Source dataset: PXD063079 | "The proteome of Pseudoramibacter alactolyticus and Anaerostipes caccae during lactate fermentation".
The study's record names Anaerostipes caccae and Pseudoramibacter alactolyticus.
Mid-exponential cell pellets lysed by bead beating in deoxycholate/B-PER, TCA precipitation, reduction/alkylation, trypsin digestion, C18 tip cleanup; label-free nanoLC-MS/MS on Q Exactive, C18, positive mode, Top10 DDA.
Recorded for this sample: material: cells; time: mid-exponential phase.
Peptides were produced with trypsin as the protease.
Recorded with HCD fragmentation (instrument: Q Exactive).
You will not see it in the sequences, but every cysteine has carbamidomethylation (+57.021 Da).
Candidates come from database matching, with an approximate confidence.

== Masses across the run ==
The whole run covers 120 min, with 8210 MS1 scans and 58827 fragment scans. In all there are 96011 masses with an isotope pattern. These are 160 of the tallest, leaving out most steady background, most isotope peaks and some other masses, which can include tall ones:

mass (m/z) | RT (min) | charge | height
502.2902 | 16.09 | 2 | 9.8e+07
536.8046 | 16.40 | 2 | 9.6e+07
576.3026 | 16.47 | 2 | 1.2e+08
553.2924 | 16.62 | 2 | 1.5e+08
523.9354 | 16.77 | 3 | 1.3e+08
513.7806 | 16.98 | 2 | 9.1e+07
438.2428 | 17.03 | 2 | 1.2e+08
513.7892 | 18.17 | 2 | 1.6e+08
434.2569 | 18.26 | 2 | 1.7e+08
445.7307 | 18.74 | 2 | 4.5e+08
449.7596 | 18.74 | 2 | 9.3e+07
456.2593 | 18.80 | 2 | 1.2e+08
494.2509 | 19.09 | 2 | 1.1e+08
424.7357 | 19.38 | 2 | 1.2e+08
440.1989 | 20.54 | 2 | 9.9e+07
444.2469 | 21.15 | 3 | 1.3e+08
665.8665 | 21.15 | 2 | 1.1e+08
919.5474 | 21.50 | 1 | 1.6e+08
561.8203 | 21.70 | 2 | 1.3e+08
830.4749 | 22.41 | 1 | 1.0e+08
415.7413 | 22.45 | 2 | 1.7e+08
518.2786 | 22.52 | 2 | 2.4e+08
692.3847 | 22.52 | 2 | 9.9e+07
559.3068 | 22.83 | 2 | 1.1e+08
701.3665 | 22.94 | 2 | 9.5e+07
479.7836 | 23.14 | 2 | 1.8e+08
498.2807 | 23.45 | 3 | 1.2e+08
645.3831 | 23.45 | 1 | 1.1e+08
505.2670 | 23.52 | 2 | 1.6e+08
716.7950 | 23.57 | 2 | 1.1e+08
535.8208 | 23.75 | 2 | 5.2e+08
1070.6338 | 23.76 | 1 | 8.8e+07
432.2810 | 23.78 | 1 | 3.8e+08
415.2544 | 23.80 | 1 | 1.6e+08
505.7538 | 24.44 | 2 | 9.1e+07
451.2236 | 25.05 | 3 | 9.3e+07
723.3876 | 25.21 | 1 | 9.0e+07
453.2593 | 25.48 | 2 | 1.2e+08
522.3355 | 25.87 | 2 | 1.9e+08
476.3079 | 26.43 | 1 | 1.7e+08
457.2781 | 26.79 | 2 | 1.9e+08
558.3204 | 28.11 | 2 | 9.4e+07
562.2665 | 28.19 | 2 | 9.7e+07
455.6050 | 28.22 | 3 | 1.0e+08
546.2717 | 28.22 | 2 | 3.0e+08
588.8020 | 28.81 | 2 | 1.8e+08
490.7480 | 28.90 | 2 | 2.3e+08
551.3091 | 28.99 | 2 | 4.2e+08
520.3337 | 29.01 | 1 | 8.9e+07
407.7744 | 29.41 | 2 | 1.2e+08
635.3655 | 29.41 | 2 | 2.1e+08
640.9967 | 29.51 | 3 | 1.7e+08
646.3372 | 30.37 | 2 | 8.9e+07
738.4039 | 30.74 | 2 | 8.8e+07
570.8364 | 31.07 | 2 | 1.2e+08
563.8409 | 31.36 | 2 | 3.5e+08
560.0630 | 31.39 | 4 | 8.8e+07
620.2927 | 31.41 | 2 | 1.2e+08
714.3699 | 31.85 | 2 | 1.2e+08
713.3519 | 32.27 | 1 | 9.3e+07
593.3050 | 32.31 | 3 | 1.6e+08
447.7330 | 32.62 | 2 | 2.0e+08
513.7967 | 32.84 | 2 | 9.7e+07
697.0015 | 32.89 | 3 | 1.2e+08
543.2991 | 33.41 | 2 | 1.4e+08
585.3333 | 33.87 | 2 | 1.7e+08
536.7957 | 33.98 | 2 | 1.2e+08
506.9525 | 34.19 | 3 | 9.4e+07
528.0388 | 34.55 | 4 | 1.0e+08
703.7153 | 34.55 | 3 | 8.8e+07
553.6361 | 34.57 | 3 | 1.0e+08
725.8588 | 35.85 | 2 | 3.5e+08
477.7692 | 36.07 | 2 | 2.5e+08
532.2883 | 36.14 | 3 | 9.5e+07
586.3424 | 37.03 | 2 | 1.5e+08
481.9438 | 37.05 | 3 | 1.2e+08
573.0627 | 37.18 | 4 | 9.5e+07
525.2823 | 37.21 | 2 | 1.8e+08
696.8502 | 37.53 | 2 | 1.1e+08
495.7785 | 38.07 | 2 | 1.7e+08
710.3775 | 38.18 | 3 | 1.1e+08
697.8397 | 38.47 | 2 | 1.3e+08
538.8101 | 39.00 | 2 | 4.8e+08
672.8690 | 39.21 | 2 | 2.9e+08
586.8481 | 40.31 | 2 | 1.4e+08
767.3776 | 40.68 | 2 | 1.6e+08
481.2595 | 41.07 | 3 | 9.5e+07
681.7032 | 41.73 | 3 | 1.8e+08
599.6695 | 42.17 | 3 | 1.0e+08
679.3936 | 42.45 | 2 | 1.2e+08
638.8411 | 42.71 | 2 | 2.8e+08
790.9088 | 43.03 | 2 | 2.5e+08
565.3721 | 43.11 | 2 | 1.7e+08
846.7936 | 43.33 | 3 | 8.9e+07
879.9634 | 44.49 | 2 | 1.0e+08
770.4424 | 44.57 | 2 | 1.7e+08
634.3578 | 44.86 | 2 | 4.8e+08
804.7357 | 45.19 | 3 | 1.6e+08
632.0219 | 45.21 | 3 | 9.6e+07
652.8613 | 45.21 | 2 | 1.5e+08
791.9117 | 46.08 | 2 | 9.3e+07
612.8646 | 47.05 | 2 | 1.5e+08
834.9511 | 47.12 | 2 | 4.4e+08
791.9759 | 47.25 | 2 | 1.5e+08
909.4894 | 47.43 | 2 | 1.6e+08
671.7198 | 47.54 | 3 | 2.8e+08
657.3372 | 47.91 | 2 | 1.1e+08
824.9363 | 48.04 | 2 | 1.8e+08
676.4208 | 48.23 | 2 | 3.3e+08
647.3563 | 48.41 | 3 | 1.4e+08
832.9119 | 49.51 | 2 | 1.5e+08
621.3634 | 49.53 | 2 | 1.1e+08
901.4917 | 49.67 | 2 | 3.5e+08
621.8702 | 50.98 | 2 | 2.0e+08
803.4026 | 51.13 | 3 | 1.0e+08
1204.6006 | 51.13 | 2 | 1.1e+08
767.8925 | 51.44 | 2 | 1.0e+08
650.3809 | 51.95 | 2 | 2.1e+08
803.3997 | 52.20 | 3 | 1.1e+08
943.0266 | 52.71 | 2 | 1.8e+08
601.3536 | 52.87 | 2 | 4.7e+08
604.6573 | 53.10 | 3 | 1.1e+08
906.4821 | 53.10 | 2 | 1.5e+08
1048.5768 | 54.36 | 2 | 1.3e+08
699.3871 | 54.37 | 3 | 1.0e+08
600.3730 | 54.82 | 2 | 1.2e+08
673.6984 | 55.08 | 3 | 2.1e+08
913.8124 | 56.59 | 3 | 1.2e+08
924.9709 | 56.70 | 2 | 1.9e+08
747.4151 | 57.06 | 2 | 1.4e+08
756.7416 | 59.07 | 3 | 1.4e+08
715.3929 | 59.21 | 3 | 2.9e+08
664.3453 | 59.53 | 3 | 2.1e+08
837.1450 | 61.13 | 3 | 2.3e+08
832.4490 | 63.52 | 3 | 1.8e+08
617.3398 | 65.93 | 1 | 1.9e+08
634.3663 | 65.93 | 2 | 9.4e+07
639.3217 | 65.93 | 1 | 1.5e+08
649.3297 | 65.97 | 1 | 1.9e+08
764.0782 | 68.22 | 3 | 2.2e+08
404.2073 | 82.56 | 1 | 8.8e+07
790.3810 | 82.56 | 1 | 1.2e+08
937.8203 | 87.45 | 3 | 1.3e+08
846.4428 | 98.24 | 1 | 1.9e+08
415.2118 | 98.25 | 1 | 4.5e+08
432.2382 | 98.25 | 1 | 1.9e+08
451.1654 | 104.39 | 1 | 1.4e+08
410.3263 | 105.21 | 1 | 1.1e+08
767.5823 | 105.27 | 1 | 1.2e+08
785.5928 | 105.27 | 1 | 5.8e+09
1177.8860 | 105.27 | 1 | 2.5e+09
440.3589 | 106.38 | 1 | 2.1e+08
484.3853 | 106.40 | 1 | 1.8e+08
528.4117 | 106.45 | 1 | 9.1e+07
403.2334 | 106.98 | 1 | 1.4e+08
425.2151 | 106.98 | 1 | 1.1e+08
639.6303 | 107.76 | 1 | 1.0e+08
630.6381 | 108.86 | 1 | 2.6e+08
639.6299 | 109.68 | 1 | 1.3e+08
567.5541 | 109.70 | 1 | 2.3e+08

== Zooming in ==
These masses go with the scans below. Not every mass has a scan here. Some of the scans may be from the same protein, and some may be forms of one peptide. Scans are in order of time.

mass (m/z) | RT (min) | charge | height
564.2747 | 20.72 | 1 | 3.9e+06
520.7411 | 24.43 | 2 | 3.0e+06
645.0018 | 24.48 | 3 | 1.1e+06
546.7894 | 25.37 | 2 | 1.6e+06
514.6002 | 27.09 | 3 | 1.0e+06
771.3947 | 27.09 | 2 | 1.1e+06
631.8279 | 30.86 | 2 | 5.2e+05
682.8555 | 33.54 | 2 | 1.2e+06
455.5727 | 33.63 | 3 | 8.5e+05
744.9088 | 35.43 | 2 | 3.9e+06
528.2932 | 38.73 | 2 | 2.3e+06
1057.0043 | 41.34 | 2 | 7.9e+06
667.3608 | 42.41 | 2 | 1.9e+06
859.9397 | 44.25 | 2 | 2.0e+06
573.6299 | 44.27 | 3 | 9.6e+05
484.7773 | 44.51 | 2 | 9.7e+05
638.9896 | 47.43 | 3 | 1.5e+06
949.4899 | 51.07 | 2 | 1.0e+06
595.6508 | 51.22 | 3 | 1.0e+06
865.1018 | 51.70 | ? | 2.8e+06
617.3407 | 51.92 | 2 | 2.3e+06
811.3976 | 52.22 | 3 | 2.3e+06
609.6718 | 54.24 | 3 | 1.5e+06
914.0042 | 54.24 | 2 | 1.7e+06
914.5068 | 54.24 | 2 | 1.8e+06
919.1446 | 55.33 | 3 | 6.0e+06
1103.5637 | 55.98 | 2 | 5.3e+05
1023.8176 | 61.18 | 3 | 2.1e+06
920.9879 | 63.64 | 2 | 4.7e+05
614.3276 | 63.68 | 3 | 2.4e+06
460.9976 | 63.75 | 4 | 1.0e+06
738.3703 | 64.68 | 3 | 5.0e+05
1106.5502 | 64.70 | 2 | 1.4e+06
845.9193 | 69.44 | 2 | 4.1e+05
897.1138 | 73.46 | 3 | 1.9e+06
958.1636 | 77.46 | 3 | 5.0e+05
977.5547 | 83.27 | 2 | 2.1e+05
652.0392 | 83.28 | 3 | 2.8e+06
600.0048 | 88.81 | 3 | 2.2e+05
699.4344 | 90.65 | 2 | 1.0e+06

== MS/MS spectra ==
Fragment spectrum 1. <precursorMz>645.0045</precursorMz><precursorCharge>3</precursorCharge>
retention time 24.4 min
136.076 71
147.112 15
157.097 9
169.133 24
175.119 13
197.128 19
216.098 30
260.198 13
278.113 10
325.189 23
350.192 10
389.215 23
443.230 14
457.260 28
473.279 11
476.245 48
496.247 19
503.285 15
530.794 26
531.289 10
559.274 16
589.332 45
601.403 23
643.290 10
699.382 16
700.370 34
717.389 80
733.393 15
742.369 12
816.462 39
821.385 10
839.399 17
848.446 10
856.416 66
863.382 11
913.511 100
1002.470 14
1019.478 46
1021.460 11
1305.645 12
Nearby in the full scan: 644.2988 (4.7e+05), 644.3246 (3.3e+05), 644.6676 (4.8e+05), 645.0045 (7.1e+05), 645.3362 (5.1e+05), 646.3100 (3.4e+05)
Putative peptide: VGVGDKADNYPVQLSGGQK isolated at M+1
Match confidence: secure, 99%
Protein: ABC transporter, ATP-binding protein (ANACAC_03045, B0MHT3, Anaerostipes caccae)
Peaks accounted for: y1 at 147.112 | y4 at 389.215 | y5 at 476.245 | y6 at 589.332 | y7 at 717.389 | y8 at 816.462 | y9 at 913.511 | y9 2+ at 457.260 | y12 at 1305.645 | b2 at 157.097 | b8 at 742.369 | b9 at 856.416 | b10 at 1019.478 | y7-H2O at 699.382 | y7-NH3 at 700.370 | y7-H2O 2+ at 350.192 | b9-NH3 at 839.399 | b10-NH3 at 1002.470 | internal-PV-CO at 169.133 | internal-PV at 197.128 | internal-NY at 278.113 | internal-PVQ at 325.189 | Y immonium at 136.076

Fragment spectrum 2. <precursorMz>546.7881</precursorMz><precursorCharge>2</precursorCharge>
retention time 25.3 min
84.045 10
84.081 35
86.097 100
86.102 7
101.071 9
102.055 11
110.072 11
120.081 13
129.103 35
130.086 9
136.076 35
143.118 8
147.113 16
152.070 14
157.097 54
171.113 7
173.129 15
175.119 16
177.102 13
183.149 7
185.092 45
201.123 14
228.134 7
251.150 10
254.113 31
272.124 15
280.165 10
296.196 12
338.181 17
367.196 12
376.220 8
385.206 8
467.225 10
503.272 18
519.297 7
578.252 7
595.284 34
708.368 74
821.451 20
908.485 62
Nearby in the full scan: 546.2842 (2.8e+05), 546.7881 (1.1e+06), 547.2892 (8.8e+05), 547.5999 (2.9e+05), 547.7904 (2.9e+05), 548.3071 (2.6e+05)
Putative peptide: SPSIIQEYR
Match confidence: secure, 99%
Protein: TIGR00255 family protein (ANACAC_01880, B0ME85, Anaerostipes caccae)
Peaks accounted for: y1 at 175.119 | y2 at 338.181 | y3 at 467.225 | y4 at 595.284 | y5 at 708.368 | y6 at 821.451 | y7 at 908.485 | y8 2+ at 503.272 | b2 at 185.092 | b3 at 272.124 | b4 at 385.206 | y4-NH3 at 578.252 | b3-H2O at 254.113 | b4-H2O at 367.196 | a2 at 157.097 | internal-SI-CO at 173.129 | internal-SI at 201.123 | E-H2O immonium at 84.045 | L/I immonium at 86.097 | Q immonium at 101.071 | E immonium at 102.055 | Y immonium at 136.076

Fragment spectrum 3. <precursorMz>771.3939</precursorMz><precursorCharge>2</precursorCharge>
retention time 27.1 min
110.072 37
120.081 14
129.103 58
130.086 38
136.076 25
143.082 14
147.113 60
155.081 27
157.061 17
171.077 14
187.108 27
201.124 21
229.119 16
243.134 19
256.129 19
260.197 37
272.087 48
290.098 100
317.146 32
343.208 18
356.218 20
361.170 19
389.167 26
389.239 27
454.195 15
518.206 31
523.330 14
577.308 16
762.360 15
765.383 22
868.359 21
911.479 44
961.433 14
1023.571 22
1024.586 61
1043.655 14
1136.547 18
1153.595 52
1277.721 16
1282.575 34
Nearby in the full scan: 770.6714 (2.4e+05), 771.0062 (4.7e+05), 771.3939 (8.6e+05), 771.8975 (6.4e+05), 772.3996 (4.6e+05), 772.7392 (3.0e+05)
Putative peptide: SSDVELSNHAIELK
Match confidence: secure, 99%
Protein: TIGR00255 family protein (ANACAC_01880, B0ME85, Anaerostipes caccae)
Peaks accounted for: y1 at 147.113 | y2 at 260.197 | y3 at 389.239 | y8 at 911.479 | y9 at 1024.586 | y10 2+ at 577.308 | b3 at 290.098 | b4 at 389.167 | b5 at 518.206 | b12 at 1282.575 | y1-H2O at 129.103 | y1-NH3 at 130.086 | b2-H2O at 157.061 | b3-H2O at 272.087 | a4 at 361.170 | internal-LS at 201.124 | internal-VE at 229.119 | internal-EL at 243.134 | internal-IEL at 356.218 | H immonium at 110.072

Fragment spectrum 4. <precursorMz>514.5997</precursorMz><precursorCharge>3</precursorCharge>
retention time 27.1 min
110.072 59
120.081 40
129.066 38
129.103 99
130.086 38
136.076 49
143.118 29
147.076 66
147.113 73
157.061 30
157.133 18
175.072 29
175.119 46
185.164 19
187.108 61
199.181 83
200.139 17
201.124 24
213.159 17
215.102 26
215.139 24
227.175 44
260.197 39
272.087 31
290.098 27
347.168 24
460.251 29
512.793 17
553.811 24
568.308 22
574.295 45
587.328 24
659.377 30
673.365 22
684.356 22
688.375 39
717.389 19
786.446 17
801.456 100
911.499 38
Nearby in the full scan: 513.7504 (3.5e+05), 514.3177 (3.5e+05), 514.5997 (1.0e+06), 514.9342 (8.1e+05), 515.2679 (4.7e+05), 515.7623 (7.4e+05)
Same neutral mass as scan 3, in a different charge state and at about the same time. Shared peaks include scan 3's b3, y1, y2 and y8.
Putative peptide: SSDVELSNHAIELK
Match confidence: probable, 90%
Protein: TIGR00255 family protein (ANACAC_01880, B0ME85, Anaerostipes caccae)
Peaks accounted for: y1 at 147.113 | y2 at 260.197 | y8 at 911.499 | y9 2+ at 512.793 | y12 2+ at 684.356 | b2 at 175.072 | b3 at 290.098 | y1-H2O at 129.103 | y1-NH3 at 130.086 | y10-H2O 2+ at 568.308 | b2-H2O at 157.061 | b3-H2O at 272.087 | a2 at 147.076 | H immonium at 110.072

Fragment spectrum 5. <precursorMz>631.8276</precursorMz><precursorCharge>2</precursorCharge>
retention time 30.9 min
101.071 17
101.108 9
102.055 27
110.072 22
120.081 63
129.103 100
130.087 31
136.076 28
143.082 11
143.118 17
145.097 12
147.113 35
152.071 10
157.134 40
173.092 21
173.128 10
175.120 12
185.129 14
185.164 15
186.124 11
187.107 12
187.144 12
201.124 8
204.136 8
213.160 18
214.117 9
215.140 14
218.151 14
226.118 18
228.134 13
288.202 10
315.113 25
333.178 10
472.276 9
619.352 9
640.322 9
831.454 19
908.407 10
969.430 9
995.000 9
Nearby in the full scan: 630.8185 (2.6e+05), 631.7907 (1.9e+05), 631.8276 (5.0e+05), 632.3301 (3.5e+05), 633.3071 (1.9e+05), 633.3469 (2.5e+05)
Putative peptide: not identified

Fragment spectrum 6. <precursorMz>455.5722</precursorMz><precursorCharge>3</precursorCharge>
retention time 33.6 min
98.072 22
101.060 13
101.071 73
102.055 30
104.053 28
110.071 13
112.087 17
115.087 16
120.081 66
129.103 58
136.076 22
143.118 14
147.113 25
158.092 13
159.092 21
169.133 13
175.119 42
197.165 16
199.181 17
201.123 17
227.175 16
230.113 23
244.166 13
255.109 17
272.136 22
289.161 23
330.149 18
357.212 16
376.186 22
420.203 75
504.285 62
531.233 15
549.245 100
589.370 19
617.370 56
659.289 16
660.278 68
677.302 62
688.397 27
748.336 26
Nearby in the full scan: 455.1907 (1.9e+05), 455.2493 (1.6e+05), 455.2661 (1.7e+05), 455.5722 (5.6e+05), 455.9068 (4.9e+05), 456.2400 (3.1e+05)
Putative peptide: KLDFLAQEMNR
Match confidence: secure, 99%
Protein: TIGR00255 family protein (ANACAC_01880, B0ME85, Anaerostipes caccae)
Peaks accounted for: y1 at 175.119 | y2 at 289.161 | y3 at 420.203 | y4 at 549.245 | y5 at 677.302 | y6 at 748.336 | b3 at 357.212 | b4 at 504.285 | b5 at 617.370 | b6 at 688.397 | y1-NH3 at 158.092 | y2-NH3 at 272.136 | y4-H2O at 531.233 | y5-H2O at 659.289 | y5-NH3 at 660.278 | y5-H2O 2+ at 330.149 | a5 at 589.370 | internal-LDF at 376.186 | Q immonium at 101.071 | E immonium at 102.055 | M immonium at 104.053 | R-NH3 immonium at 112.087 | F immonium at 120.081

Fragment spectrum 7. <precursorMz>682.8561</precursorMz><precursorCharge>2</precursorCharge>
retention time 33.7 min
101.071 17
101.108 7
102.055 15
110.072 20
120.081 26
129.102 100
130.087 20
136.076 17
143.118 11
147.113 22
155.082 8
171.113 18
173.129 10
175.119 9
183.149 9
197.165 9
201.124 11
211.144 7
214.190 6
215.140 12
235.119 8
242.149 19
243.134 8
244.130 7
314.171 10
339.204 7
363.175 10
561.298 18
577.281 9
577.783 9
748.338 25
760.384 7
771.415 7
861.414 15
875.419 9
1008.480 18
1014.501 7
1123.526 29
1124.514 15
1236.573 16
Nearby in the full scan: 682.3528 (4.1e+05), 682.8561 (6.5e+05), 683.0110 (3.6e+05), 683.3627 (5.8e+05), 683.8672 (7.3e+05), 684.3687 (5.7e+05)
Putative peptide: KLDFLAQEMNR
Match confidence: secure, 99%
Protein: TIGR00255 family protein (ANACAC_01880, B0ME85, Anaerostipes caccae)
Peaks accounted for: y1 at 175.119 | y6 at 748.338 | y7 at 861.414 | y8 at 1008.480 | y9 at 1123.526 | b3-H2O at 339.204 | a1 at 101.108 | a2 at 214.190 | Q immonium at 101.071 | E immonium at 102.055 | F immonium at 120.081

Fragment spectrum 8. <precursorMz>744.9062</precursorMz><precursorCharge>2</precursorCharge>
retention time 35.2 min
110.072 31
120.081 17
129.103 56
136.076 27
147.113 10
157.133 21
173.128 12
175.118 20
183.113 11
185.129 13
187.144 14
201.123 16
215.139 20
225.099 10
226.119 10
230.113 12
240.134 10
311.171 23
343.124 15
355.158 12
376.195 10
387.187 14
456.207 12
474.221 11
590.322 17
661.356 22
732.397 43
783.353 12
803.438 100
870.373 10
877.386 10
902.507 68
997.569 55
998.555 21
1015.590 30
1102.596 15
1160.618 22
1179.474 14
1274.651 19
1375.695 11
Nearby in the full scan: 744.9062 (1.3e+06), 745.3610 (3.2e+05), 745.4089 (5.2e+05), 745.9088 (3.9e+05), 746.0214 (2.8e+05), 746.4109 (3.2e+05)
Putative peptide: ITDGSLVAAATLSNR
Match confidence: secure, 99%
Protein: Chaperone protein ClpB (clpB, B0MBB1, Anaerostipes caccae)
Peaks accounted for: y1 at 175.118 | y3 at 376.195 | y5 at 590.322 | y6 at 661.356 | y7 at 732.397 | y8 at 803.438 | y9 at 902.507 | y10 at 1015.590 | y13 at 1274.651 | y14 at 1375.695 | b2 at 215.139 | b4 at 387.187 | b5 at 474.221 | y10-H2O at 997.569 | y10-NH3 at 998.555 | b5-H2O at 456.207 | a2 at 187.144 | internal-SL-CO at 173.128 | internal-SL-H2O at 183.113 | internal-SL at 201.123

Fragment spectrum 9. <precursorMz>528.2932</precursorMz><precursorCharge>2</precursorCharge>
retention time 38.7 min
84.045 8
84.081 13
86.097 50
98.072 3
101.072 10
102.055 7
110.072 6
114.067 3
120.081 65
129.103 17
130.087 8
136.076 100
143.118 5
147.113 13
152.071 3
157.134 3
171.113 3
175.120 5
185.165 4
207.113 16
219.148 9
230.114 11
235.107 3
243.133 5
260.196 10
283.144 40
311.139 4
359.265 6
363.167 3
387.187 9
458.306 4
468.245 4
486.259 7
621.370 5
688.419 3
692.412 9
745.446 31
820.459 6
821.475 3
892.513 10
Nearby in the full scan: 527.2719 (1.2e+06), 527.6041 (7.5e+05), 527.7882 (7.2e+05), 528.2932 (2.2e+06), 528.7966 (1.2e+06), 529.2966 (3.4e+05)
Putative peptide: YFGSLEVLK
Match confidence: secure, 99%
Protein: ABC transporter, ATP-binding protein (ANACAC_03045, B0MHT3, Anaerostipes caccae)
Peaks accounted for: y1 at 147.113 | y2 at 260.196 | y3 at 359.265 | y6 at 688.419 | y7 at 745.446 | y8 at 892.513 | b2 at 311.139 | y1-H2O at 129.103 | y1-NH3 at 130.087 | a2 at 283.144 | internal-LE at 243.133 | internal-GSLE at 387.187 | E-H2O immonium at 84.045 | K-NH3 immonium at 84.081 | L/I immonium at 86.097 | E immonium at 102.055 | F immonium at 120.081 | Y immonium at 136.076

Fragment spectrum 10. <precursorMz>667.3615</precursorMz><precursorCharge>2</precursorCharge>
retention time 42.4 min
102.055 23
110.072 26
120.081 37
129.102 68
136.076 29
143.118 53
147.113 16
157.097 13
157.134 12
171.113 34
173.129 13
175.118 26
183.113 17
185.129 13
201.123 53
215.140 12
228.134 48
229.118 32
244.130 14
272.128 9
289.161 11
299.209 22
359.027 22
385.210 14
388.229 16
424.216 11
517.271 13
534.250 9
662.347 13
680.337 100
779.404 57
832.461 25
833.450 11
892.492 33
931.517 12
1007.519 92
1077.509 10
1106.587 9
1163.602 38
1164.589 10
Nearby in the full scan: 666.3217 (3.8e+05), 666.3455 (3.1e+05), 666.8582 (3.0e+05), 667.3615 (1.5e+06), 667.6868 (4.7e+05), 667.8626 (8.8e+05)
Putative peptide: GLGVDLVYEVNR
Match confidence: secure, 99%
Protein: Thymidylate kinase (tmk, B0MFL0, Anaerostipes caccae)
Peaks accounted for: y1 at 175.118 | y2 at 289.161 | y3 at 388.229 | y4 at 517.271 | y5 at 680.337 | y6 at 779.404 | y7 at 892.492 | y8 at 1007.519 | y9 at 1106.587 | y10 at 1163.602 | b2 at 171.113 | b3 at 228.134 | b5-H2O at 424.216 | a2 at 143.118 | internal-GV-CO at 129.102 | internal-GV at 157.097 | internal-DL-CO at 201.123 | internal-DL at 229.118 | internal-LGVD at 385.210 | E immonium at 102.055 | Y immonium at 136.076

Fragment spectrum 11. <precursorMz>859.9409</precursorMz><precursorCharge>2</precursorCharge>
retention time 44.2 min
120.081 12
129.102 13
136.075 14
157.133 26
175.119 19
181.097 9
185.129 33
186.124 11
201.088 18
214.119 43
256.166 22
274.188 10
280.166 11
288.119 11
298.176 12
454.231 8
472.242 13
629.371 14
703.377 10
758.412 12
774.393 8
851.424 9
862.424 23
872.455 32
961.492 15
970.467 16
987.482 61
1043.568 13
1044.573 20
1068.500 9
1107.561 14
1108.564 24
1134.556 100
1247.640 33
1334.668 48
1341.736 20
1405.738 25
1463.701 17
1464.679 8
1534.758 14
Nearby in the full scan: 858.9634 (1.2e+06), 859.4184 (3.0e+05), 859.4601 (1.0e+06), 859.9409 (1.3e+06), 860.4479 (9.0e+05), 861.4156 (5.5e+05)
Putative peptide: ALAESLFDNEQNIVR
Match confidence: secure, 99%
Protein: Chaperone protein ClpB (clpB, B0MBB1, Anaerostipes caccae)
Peaks accounted for: y1 at 175.119 | y2 at 274.188 | y5 at 629.371 | y6 at 758.412 | y7 at 872.455 | y8 at 987.482 | y9 at 1134.556 | y10 at 1247.640 | y11 at 1334.668 | y12 at 1463.701 | y13 at 1534.758 | b2 at 185.129 | b3 at 256.166 | b5 at 472.242 | y8-NH3 at 970.467 | b5-H2O at 454.231 | a2 at 157.133 | precursor-NH3 2+ at 851.424 | internal-AE at 201.088 | internal-AES at 288.119 | F immonium at 120.081

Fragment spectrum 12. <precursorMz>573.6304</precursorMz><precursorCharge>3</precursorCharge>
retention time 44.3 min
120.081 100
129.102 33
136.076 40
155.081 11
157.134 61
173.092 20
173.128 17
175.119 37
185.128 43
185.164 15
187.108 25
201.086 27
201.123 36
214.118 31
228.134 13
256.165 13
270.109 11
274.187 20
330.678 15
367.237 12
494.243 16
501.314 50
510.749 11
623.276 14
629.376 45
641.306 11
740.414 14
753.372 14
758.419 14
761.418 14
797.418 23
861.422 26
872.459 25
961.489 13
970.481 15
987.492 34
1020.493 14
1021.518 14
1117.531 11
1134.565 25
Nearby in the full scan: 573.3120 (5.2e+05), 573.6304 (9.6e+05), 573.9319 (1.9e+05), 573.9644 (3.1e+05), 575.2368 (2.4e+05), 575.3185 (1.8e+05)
Same neutral mass as scan 11, at another charge and at about the same time. Recurring here: scan 11's b3, y1, y2, y5, y6, y7, y8 and y9.
Putative peptide: ALAESLFDNEQNIVR
Match confidence: secure, 99%
Protein: Chaperone protein ClpB (clpB, B0MBB1, Anaerostipes caccae)
Peaks accounted for: y1 at 175.119 | y2 at 274.187 | y4 at 501.314 | y5 at 629.376 | y6 at 758.419 | y7 at 872.459 | y8 at 987.492 | y8 2+ at 494.243 | y9 at 1134.565 | b2 at 185.128 | b3 at 256.165 | y6-H2O at 740.414 | y9-NH3 at 1117.531 | a2 at 157.134 | internal-AE-CO at 173.092 | internal-SL-CO at 173.128 | internal-AE at 201.086 | internal-SL at 201.123 | internal-NI at 228.134 | F immonium at 120.081

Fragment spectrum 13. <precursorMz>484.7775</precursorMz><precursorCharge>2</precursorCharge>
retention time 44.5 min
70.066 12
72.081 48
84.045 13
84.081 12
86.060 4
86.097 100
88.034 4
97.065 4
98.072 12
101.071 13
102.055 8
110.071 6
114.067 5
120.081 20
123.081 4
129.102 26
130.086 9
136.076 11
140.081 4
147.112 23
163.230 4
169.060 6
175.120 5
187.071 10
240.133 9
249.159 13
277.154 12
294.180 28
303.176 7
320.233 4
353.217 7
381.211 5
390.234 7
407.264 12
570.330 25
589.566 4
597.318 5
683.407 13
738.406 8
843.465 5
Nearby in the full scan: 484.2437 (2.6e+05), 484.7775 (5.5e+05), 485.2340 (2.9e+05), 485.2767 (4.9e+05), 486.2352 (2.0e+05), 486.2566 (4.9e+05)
Putative peptide: EGVLYLFK
Match confidence: secure, 99%
Protein: HIT domain-containing protein (ANACAC_02890, B0MHC8, Anaerostipes caccae)
Peaks accounted for: y1 at 147.112 | y2 at 294.180 | y3 at 407.264 | y4 at 570.330 | y5 at 683.407 | b2 at 187.071 | y1-H2O at 129.102 | y1-NH3 at 130.086 | y2-NH3 at 277.154 | y3-NH3 at 390.234 | b2-H2O at 169.060 | b4-H2O at 381.211 | a1 at 102.055 | V immonium at 72.081 | E-H2O immonium at 84.045 | K-NH3 immonium at 84.081 | L/I immonium at 86.097 | F immonium at 120.081 | Y immonium at 136.076

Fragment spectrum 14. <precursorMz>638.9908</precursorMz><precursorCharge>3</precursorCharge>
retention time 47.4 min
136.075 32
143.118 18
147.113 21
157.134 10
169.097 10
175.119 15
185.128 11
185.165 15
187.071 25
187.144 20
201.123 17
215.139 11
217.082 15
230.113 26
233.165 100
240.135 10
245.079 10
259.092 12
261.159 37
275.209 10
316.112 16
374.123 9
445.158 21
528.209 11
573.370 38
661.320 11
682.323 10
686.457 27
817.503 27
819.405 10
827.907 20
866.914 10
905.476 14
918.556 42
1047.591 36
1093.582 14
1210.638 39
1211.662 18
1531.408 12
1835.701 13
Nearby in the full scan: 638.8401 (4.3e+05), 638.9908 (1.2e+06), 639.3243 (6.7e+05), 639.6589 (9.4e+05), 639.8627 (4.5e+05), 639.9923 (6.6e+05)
Putative peptide: FLADEEYETMIGQLKK
Match confidence: secure, 99%
Protein: HIT domain-containing protein (ANACAC_02890, B0MHC8, Anaerostipes caccae)
Peaks accounted for: y1 at 147.113 | y2 at 275.209 | y5 at 573.370 | y6 at 686.457 | y7 at 817.503 | y8 at 918.556 | y9 at 1047.591 | y10 at 1210.638 | y14 2+ at 827.907 | b2 at 261.159 | y14-NH3 2+ at 819.405 | a2 at 233.165 | internal-LA-CO at 157.134 | internal-LA at 185.128 | internal-AD at 187.071 | internal-DE-CO at 217.082 | internal-DE at 245.079 | internal-EE at 259.092 | internal-ADE at 316.112 | internal-DEE at 374.123 | internal-ADEE at 445.158 | Y immonium at 136.075

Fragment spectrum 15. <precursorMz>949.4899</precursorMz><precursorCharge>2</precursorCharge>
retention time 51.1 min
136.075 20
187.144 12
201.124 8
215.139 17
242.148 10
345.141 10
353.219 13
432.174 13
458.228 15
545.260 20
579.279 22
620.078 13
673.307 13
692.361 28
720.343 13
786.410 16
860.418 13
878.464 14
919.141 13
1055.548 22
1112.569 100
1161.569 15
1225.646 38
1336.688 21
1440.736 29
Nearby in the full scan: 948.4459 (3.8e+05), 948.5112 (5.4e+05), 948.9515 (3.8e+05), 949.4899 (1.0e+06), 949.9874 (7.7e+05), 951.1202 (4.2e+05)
Putative peptide: ITDQSQIGTYVLTEMAK
Match confidence: probable, 90%
Protein: DUF5105 domain-containing protein (ANACAC_00640, B0MAR4, Anaerostipes caccae)
Peaks accounted for: y5 at 579.279 | y6 at 692.361 | y9 at 1055.548 | y10 at 1112.569 | y11 at 1225.646 | y13 at 1440.736 | b2 at 215.139 | b4 at 458.228 | b5 at 545.260 | b6 at 673.307 | b7 at 786.410 | y2-NH3 at 201.124 | y12-NH3 at 1336.688 | a2 at 187.144 | internal-QI at 242.148 | internal-TDQ at 345.141 | internal-TDQS at 432.174 | Y immonium at 136.075

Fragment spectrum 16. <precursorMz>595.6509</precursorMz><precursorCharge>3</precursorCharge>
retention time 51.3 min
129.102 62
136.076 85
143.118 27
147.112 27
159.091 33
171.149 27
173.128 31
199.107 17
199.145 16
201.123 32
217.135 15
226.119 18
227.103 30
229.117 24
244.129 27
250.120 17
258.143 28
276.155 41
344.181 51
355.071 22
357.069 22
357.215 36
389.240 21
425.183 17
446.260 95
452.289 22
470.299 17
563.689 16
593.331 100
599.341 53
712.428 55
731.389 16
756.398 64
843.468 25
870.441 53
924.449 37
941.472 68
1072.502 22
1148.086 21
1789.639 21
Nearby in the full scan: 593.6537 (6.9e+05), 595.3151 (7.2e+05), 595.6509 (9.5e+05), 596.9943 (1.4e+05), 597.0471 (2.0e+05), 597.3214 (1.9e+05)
Putative peptide: IDKIELMANYFGIEK isolated at M+1
Match confidence: secure, 99%
Protein: Repressor LexA (ANACAC_00815, B0MB88, Anaerostipes caccae)
Peaks accounted for: y1 at 147.112 | y2 at 276.155 | y3 at 389.240 | y4 at 446.260 | y5 at 593.331 | y6 at 756.398 | y7 at 870.441 | y8 at 941.472 | y9 at 1072.502 | b2 at 229.117 | b3 at 357.215 | b4 at 470.299 | b5 at 599.341 | b6 at 712.428 | b7 at 843.468 | y1-H2O at 129.102 | y2-H2O at 258.143 | y8-NH3 at 924.449 | b4-H2O at 452.289 | a2 at 201.123 | internal-DK at 244.129 | internal-NYF at 425.183 | Y immonium at 136.076

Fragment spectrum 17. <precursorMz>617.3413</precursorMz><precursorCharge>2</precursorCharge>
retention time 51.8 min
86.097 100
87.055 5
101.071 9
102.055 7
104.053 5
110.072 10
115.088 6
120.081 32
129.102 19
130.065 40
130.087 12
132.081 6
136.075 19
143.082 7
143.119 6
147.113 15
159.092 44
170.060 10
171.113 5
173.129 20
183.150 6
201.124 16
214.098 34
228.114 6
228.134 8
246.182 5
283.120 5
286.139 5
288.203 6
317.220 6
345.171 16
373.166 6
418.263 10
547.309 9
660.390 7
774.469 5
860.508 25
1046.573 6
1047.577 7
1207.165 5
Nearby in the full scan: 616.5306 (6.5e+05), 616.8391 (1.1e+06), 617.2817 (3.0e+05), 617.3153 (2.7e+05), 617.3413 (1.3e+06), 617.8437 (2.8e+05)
Putative peptide: WWSLIETAVK isolated at M+1
Match confidence: secure, 99%
Protein: TIGR00255 family protein (ANACAC_01880, B0ME85, Anaerostipes caccae)
Peaks accounted for: y1 at 147.113 | y2 at 246.182 | y3 at 317.220 | y4 at 418.263 | y5 at 547.309 | y6 at 660.390 | y8 at 860.508 | y9 at 1046.573 | b2 at 373.166 | y1-H2O at 129.102 | y1-NH3 at 130.087 | a2 at 345.171 | internal-AV-CO at 143.119 | internal-AV at 171.113 | internal-SL-CO at 173.129 | internal-SL at 201.124 | L/I immonium at 86.097 | E immonium at 102.055 | W immonium at 159.092 | y9 isotope at 1047.577

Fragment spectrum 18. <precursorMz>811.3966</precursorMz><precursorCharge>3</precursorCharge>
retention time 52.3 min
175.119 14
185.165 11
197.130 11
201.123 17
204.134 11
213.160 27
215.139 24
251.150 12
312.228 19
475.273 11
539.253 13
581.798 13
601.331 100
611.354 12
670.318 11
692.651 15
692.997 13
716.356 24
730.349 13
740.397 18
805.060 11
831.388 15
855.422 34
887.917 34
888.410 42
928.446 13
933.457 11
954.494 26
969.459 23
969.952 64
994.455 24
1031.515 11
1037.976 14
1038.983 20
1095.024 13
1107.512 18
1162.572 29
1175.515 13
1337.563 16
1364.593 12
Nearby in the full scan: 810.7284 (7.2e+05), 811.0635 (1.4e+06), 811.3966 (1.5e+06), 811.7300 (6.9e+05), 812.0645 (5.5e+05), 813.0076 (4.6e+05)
Putative peptide: no reliable match

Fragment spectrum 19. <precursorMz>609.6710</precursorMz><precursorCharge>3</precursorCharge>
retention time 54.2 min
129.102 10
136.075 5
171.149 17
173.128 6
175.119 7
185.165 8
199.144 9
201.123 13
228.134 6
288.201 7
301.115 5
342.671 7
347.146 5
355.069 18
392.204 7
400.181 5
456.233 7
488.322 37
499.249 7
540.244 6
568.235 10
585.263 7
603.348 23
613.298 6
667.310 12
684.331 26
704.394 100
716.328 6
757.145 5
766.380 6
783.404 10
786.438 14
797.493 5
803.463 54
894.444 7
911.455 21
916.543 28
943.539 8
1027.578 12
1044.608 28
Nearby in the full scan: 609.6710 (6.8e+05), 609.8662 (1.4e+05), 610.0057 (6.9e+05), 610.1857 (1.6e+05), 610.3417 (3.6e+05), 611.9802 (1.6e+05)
Putative peptide: VVGQDNAVQLVTDSIIR
Match confidence: secure, 99%
Protein: Chaperone protein ClpB (clpB, B0MBB1, Anaerostipes caccae)
Peaks accounted for: y1 at 175.119 | y2 at 288.201 | y4 at 488.322 | y5 at 603.348 | y6 at 704.394 | y7 at 803.463 | y8 at 916.543 | y9 at 1044.608 | y14 2+ at 786.438 | b2 at 199.144 | b5 at 499.249 | b6 at 613.298 | b7 at 684.331 | b8 at 783.404 | b9 at 911.455 | y9-NH3 at 1027.578 | b7-NH3 at 667.310 | b8-NH3 at 766.380 | b9-NH3 at 894.444 | a2 at 171.149 | internal-VT-CO at 173.128 | internal-VT at 201.123 | internal-VQ at 228.134 | internal-GQD at 301.115 | internal-VGQD at 400.181

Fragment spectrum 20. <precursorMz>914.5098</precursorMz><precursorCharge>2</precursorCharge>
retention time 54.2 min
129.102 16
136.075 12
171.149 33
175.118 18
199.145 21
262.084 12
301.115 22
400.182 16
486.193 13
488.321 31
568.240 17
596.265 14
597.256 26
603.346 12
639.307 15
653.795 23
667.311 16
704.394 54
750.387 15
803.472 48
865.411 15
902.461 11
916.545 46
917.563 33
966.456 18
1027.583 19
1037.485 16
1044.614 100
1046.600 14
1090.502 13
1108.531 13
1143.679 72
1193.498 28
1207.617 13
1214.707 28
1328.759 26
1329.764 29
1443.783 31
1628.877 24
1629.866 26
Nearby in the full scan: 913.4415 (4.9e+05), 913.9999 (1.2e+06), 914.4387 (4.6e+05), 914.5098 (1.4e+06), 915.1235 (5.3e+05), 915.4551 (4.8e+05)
Putative peptide: VVGQDNAVQLVTDSIIR isolated at M+1
Match confidence: secure, 99%
Protein: Chaperone protein ClpB (clpB, B0MBB1, Anaerostipes caccae)
Peaks accounted for: y1 at 175.118 | y4 at 488.321 | y5 at 603.346 | y6 at 704.394 | y7 at 803.472 | y8 at 916.545 | y9 at 1044.614 | y10 at 1143.679 | y11 at 1214.707 | y12 at 1328.759 | y13 at 1443.783 | y15 at 1628.877 | b2 at 199.145 | y9-NH3 at 1027.583 | b6-NH3 at 596.265 | b7-NH3 at 667.311 | b12-NH3 at 1207.617 | a2 at 171.149 | internal-GQD at 301.115 | internal-VGQD at 400.182 | y12 isotope at 1329.764

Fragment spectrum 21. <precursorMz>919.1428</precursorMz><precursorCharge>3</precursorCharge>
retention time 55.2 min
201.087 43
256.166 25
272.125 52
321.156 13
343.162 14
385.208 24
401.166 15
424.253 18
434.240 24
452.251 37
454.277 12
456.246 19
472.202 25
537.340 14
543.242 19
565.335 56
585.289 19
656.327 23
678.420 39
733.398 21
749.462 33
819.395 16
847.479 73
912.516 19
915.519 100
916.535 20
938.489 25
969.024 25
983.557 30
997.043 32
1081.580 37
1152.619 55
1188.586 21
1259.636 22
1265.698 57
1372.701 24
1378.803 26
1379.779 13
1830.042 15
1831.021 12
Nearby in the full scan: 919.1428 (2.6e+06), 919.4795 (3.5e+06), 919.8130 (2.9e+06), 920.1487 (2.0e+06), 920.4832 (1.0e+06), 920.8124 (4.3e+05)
Putative peptide: no confident match

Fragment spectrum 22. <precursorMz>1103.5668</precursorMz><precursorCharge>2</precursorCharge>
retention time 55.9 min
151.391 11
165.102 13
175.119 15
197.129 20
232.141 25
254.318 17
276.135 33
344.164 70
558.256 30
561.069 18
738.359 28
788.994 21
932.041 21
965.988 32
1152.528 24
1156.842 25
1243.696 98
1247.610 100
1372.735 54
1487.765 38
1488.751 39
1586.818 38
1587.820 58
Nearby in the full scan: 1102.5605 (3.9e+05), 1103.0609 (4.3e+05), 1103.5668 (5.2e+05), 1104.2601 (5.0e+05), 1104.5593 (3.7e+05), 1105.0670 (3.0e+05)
Putative peptide: FQPVM[Oxidation]VDEPTVEDTISILR isolated at M+1
Match confidence: favoured, 80%
Alternatives: FQP[Oxidation]VMVDEPTVEDTISILR isolated at M+1 (outside chance, 10%)
Localization is not certain.
Protein: Chaperone protein ClpB (clpB, B0MBB1, Anaerostipes caccae)
Peaks accounted for (first sequence): y1 at 175.119 | y11 at 1243.696 | y12 at 1372.735 | y13 at 1487.765 | y14 at 1586.818 | b2 at 276.135 | internal-PVM[Oxidation] at 344.164 | y14 isotope at 1587.820

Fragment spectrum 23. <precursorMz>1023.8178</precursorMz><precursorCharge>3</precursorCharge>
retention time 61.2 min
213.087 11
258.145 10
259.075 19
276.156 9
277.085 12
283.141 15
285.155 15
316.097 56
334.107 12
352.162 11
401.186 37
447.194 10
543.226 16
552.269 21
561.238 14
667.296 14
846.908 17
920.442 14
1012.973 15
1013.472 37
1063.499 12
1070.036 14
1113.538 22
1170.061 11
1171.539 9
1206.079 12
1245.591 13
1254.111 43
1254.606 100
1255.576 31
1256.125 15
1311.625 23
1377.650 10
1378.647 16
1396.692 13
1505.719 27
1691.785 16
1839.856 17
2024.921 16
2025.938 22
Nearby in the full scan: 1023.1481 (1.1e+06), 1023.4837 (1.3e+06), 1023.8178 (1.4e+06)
Putative peptide: unidentified

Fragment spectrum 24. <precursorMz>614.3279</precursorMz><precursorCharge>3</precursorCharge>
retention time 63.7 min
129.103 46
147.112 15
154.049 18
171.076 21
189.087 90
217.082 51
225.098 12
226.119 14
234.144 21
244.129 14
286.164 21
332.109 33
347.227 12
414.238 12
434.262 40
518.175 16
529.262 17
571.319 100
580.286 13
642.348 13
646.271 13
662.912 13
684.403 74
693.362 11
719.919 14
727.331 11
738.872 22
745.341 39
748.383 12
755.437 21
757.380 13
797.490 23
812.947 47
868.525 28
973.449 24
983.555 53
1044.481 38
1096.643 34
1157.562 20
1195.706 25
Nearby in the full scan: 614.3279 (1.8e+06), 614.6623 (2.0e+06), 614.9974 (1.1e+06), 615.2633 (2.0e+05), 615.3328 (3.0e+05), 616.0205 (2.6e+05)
Putative peptide: SEDADKVIDALLHSLSK
Match confidence: secure, 99%
Protein: DUF5105 domain-containing protein (ANACAC_00640, B0MAR4, Anaerostipes caccae)
Peaks accounted for: y1 at 147.112 | y2 at 234.144 | y3 at 347.227 | y4 at 434.262 | y5 at 571.319 | y5 2+ at 286.164 | y6 at 684.403 | y7 at 797.490 | y8 at 868.525 | y9 at 983.555 | y10 at 1096.643 | y11 at 1195.706 | y13 2+ at 719.919 | y14 2+ at 755.437 | y15 2+ at 812.947 | b2 at 217.082 | b3 at 332.109 | b5 at 518.175 | b6 at 646.271 | b7 at 745.341 | b9 at 973.449 | b10 at 1044.481 | b11 at 1157.562 | y1-H2O at 129.103 | b7-H2O at 727.331 | b14-H2O 2+ at 738.872 | a2 at 189.087 | internal-HS at 225.098 | internal-DK at 244.129 | internal-ADKV at 414.238

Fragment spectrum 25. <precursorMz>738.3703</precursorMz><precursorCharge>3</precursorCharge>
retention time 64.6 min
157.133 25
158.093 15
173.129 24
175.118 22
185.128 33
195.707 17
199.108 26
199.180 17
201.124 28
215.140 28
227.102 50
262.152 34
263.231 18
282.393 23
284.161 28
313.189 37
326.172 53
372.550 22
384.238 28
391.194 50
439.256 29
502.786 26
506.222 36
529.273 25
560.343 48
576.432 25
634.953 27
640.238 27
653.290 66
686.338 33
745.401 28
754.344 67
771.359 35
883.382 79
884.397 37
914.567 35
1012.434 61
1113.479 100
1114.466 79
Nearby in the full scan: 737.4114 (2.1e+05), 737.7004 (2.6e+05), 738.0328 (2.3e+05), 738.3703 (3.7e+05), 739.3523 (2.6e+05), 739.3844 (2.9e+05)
Putative peptide: LAQFPEVLSLTEETFDESR isolated at M+2
Match confidence: secure, 99%
Protein: TIGR00255 family protein (ANACAC_01880, B0ME85, Anaerostipes caccae)
Peaks accounted for: y1 at 175.118 | y2 at 262.152 | y3 at 391.194 | y4 at 506.222 | y5 at 653.290 | y6 at 754.344 | y7 at 883.382 | y8 at 1012.434 | y9 at 1113.479 | b2 at 185.128 | b3 at 313.189 | b6 at 686.338 | y1-NH3 at 158.093 | a2 at 157.133 | internal-LS-CO at 173.129 | internal-PE-CO at 199.108 | internal-LS at 201.124 | internal-LT at 215.140 | internal-PE at 227.102 | internal-PEV at 326.172 | internal-PEVL at 439.256

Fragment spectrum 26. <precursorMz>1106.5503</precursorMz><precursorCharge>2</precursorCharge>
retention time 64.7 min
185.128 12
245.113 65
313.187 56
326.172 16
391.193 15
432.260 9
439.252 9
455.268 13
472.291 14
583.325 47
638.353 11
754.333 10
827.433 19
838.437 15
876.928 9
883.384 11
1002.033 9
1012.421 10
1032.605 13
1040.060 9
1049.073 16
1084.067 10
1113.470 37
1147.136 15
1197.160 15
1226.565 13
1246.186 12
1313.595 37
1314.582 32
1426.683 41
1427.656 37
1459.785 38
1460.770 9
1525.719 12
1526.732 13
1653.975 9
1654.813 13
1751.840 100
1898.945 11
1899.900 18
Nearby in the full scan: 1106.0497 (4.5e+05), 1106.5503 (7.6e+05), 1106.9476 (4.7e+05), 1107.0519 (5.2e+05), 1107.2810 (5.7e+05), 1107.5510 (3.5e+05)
Putative peptide: LAQFPEVLSLTEETFDESR isolated at M+1
Match confidence: secure, 99%
Protein: TIGR00255 family protein (ANACAC_01880, B0ME85, Anaerostipes caccae)
Peaks accounted for: y3 at 391.193 | y6 at 754.333 | y7 at 883.384 | y8 at 1012.421 | y9 at 1113.470 | y10 at 1226.565 | y11 at 1313.595 | y12 at 1426.683 | y13 at 1525.719 | y14 at 1654.813 | y15 at 1751.840 | b2 at 185.128 | b3 at 313.187 | internal-PEV at 326.172 | internal-PEVL at 439.252 | y13 isotope at 1526.732

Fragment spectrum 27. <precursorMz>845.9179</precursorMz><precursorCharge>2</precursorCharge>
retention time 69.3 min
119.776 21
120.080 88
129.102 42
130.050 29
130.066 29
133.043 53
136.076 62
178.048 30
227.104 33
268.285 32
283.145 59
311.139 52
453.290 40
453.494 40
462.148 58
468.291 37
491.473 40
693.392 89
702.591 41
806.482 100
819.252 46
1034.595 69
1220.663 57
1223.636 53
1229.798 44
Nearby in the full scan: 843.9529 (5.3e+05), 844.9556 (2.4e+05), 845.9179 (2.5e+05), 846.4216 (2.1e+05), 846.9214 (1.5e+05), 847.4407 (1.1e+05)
Putative peptide: YFCWDILGTQLFK
Match confidence: probable, 90%
Protein: Uncharacterized protein (ANACAC_00201, B0M999, Anaerostipes caccae)
Peaks accounted for: y6 at 693.392 | y7 at 806.482 | y9 at 1034.595 | y10 at 1220.663 | b2 at 311.139 | y1-H2O at 129.102 | a2 at 283.145 | F immonium at 120.080 | C(cam) immonium at 133.043 | Y immonium at 136.076

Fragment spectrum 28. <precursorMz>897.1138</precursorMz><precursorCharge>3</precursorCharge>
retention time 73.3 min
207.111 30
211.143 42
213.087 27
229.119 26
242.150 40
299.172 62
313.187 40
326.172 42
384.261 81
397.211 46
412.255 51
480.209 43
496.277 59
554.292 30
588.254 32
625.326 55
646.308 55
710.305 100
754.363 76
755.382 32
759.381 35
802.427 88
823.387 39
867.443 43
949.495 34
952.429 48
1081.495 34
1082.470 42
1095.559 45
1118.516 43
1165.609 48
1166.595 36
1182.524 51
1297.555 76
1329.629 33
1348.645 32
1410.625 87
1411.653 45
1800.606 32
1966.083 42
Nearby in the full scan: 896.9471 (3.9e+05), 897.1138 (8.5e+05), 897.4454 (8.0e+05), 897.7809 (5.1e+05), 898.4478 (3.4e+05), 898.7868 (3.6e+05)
Putative peptide: VAAGIPIDAVEEIIDTEEITEDM[Oxidation]AK isolated at M+1
Match confidence: probable, 90%
Protein: Repressor LexA (ANACAC_00815, B0MB88, Anaerostipes caccae)
Peaks accounted for: y4 at 480.209 | y6 at 710.305 | y7 at 823.387 | y8 at 952.429 | y10 at 1182.524 | y11 at 1297.555 | y12 at 1410.625 | b3 at 242.150 | b4 at 299.172 | b5 at 412.255 | b12 at 1165.609 | y6-CH4SO at 646.308 | y10-CH4SO at 1118.516 | y19-H2O 2+ at 1081.495 | a5 at 384.261 | internal-AAGI at 313.187 | internal-PID at 326.172 | internal-PIDA at 397.211 | internal-PIDAV at 496.277

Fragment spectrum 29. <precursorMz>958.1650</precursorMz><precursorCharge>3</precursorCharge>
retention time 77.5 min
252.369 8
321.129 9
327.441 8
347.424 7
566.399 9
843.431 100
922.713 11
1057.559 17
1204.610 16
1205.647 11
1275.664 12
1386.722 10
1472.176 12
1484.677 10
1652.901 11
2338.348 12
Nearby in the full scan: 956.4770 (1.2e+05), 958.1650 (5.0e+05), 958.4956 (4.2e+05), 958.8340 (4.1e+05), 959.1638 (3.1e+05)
Putative peptide: GVTTAEEAAAVIGEGLQAFTIPGSVAEQR
Match confidence: uncertain, 60%
Alternatives: another sequence or form (uncertain, 40%)
Protein: GGGtGRT protein (HMP0721_1177, E6MGP4, Pseudoramibacter alactolyticus), if the peptide is right
Peaks accounted for: y8 at 843.431 | y10 at 1057.559 | y11 at 1204.610 | y12 at 1275.664 | y13-NH3 at 1386.722

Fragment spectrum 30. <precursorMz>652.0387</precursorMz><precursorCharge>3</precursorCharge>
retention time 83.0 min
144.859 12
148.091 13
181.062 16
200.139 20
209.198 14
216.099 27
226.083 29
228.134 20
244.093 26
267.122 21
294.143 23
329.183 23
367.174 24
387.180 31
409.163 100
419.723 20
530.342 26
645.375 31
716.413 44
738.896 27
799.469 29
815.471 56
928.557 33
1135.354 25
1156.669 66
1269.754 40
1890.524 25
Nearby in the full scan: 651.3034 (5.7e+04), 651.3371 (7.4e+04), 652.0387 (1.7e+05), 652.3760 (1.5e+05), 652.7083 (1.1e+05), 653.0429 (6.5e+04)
Putative peptide: ENITNIIDLLVADLNKR
Match confidence: secure, 99%
Protein: Chaperone protein ClpB (clpB, B0MBB1, Anaerostipes caccae)
Peaks accounted for: y4 at 530.342 | y5 at 645.375 | y6 at 716.413 | y7 at 815.471 | y8 at 928.557 | y10 at 1156.669 | y11 at 1269.754 | y14 2+ at 799.469 | b2 at 244.093 | b2-H2O at 226.083 | a2 at 216.099 | a3 at 329.183 | internal-NI-CO at 200.139 | internal-NI at 228.134

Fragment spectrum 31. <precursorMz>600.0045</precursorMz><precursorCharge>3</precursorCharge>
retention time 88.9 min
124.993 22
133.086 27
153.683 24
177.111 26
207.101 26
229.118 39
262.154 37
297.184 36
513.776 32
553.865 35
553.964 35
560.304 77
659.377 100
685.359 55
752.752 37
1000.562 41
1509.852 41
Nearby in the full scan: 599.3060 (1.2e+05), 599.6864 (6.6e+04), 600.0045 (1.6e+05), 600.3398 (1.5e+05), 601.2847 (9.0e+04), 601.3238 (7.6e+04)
Compared with scan 30, the neutral mass is about 156.10 Da lighter. Moved by the same mass: scan 30's y6 to 560.304 (y5 here), y7 to 659.377 (y6 here), y10 to 1000.562 (y9 here).
Putative peptide: ENITNIIDLLVADLNK
Match confidence: probable, 90%
Protein: Chaperone protein ClpB (clpB, B0MBB1, Anaerostipes caccae)
Peaks accounted for: y5 at 560.304 | y6 at 659.377 | y9 at 1000.562 | b6 at 685.359

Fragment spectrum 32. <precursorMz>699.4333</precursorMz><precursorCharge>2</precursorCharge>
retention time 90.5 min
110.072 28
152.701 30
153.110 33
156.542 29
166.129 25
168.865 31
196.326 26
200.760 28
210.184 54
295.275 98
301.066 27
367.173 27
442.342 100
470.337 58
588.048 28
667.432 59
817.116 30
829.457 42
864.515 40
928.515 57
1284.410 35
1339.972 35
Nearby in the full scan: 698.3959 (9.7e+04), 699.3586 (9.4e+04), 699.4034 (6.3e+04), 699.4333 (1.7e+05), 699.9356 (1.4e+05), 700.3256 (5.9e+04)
Putative peptide: unidentified

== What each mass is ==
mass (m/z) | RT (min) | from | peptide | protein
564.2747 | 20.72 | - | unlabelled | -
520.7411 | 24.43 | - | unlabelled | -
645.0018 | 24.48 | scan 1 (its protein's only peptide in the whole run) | VGVGDKADNYPVQLSGGQK isolated at M+1 | ABC transporter, ATP-binding protein (B0MHT3) (rests on one peptide)
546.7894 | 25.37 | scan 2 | SPSIIQEYR | TIGR00255 family protein (B0ME85)
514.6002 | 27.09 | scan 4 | SSDVELSNHAIELK | TIGR00255 family protein (B0ME85)
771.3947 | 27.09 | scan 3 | SSDVELSNHAIELK | TIGR00255 family protein (B0ME85)
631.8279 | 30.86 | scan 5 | unlabelled | -
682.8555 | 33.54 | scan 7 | KLDFLAQEMNR | TIGR00255 family protein (B0ME85)
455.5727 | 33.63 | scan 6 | KLDFLAQEMNR | TIGR00255 family protein (B0ME85)
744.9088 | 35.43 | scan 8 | ITDGSLVAAATLSNR | clpB
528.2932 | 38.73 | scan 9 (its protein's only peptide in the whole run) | YFGSLEVLK | ABC transporter, ATP-binding protein (B0MHT3) (rests on one peptide)
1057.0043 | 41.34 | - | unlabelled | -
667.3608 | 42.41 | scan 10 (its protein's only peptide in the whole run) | GLGVDLVYEVNR | tmk (rests on one peptide)
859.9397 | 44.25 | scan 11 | ALAESLFDNEQNIVR | clpB
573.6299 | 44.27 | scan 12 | ALAESLFDNEQNIVR | clpB
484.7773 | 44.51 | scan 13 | EGVLYLFK | HIT domain-containing protein (B0MHC8)
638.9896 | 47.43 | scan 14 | FLADEEYETMIGQLKK | HIT domain-containing protein (B0MHC8)
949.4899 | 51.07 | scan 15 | ITDQSQIGTYVLTEMAK | DUF5105 domain-containing protein (B0MAR4)
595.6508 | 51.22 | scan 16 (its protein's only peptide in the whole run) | IDKIELMANYFGIEK isolated at M+1 | Repressor LexA (B0MB88) (rests on one peptide)
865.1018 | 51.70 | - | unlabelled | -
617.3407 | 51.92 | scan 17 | WWSLIETAVK isolated at M+1 | TIGR00255 family protein (B0ME85)
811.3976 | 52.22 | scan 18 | unlabelled | -
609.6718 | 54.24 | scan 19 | VVGQDNAVQLVTDSIIR | clpB
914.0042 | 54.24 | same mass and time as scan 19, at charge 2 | VVGQDNAVQLVTDSIIR | clpB
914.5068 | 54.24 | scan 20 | VVGQDNAVQLVTDSIIR isolated at M+1 | clpB
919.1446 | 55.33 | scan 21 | unlabelled | -
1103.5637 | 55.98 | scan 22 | FQPVM[Oxidation]VDEPTVEDTISILR isolated at M+1 (site uncertain) | clpB
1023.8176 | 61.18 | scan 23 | unlabelled | -
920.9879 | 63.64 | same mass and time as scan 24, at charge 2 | SEDADKVIDALLHSLSK | DUF5105 domain-containing protein (B0MAR4)
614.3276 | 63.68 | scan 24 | SEDADKVIDALLHSLSK | DUF5105 domain-containing protein (B0MAR4)
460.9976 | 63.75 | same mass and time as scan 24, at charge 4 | SEDADKVIDALLHSLSK | DUF5105 domain-containing protein (B0MAR4)
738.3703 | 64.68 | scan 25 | LAQFPEVLSLTEETFDESR isolated at M+2 | TIGR00255 family protein (B0ME85)
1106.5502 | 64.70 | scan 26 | LAQFPEVLSLTEETFDESR isolated at M+1 | TIGR00255 family protein (B0ME85)
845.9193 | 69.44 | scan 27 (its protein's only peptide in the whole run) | YFCWDILGTQLFK | Uncharacterized protein (B0M999) (rests on one peptide)
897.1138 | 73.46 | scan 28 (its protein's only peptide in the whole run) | VAAGIPIDAVEEIIDTEEITEDM[Oxidation]AK isolated at M+1 | Repressor LexA (B0MB88) (rests on one peptide)
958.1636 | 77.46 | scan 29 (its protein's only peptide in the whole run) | GVTTAEEAAAVIGEGLQAFTIPGSVAEQR (uncertain) | GGGtGRT protein (E6MGP4), if the peptide is right (rests on one peptide)
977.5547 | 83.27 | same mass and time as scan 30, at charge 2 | ENITNIIDLLVADLNKR | clpB
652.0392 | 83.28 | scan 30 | ENITNIIDLLVADLNKR | clpB
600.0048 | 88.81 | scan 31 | ENITNIIDLLVADLNK | clpB
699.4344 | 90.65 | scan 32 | unlabelled | -

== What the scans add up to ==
- Scans 1 and 9: 2 peptides of ABC transporter, ATP-binding protein (ANACAC_03045, B0MHT3, Anaerostipes caccae). These scans cover residues 10-18 and 124-142 of its 240 residues.
- Scans 2, 3, 4, 6, 7, 17, 25 and 26: 5 peptides of TIGR00255 family protein (ANACAC_01880, B0ME85, Anaerostipes caccae). These scans cover residues 111-139, 178-186, 247-257 and 266-279 of its 293 residues.
- Scans 8, 11, 12, 19, 20, 22, 30 and 31: 6 peptides of Chaperone protein ClpB (clpB, B0MBB1, Anaerostipes caccae). These scans cover residues 363-381, 395-409, 601-617, 648-662 and 802-818 of its 891 residues.
- Scans 13 and 14: 2 peptides of HIT domain-containing protein (ANACAC_02890, B0MHC8, Anaerostipes caccae). These scans cover residues 30-37 and 126-141 of its 146 residues.
- Scans 15 and 24: 2 peptides of DUF5105 domain-containing protein (ANACAC_00640, B0MAR4, Anaerostipes caccae). These scans cover residues 92-108 and 156-172 of its 224 residues.
- Scans 16 and 28: 2 peptides of Repressor LexA (ANACAC_00815, B0MB88, Anaerostipes caccae). These scans cover residues 51-65 and 89-113 of its 209 residues.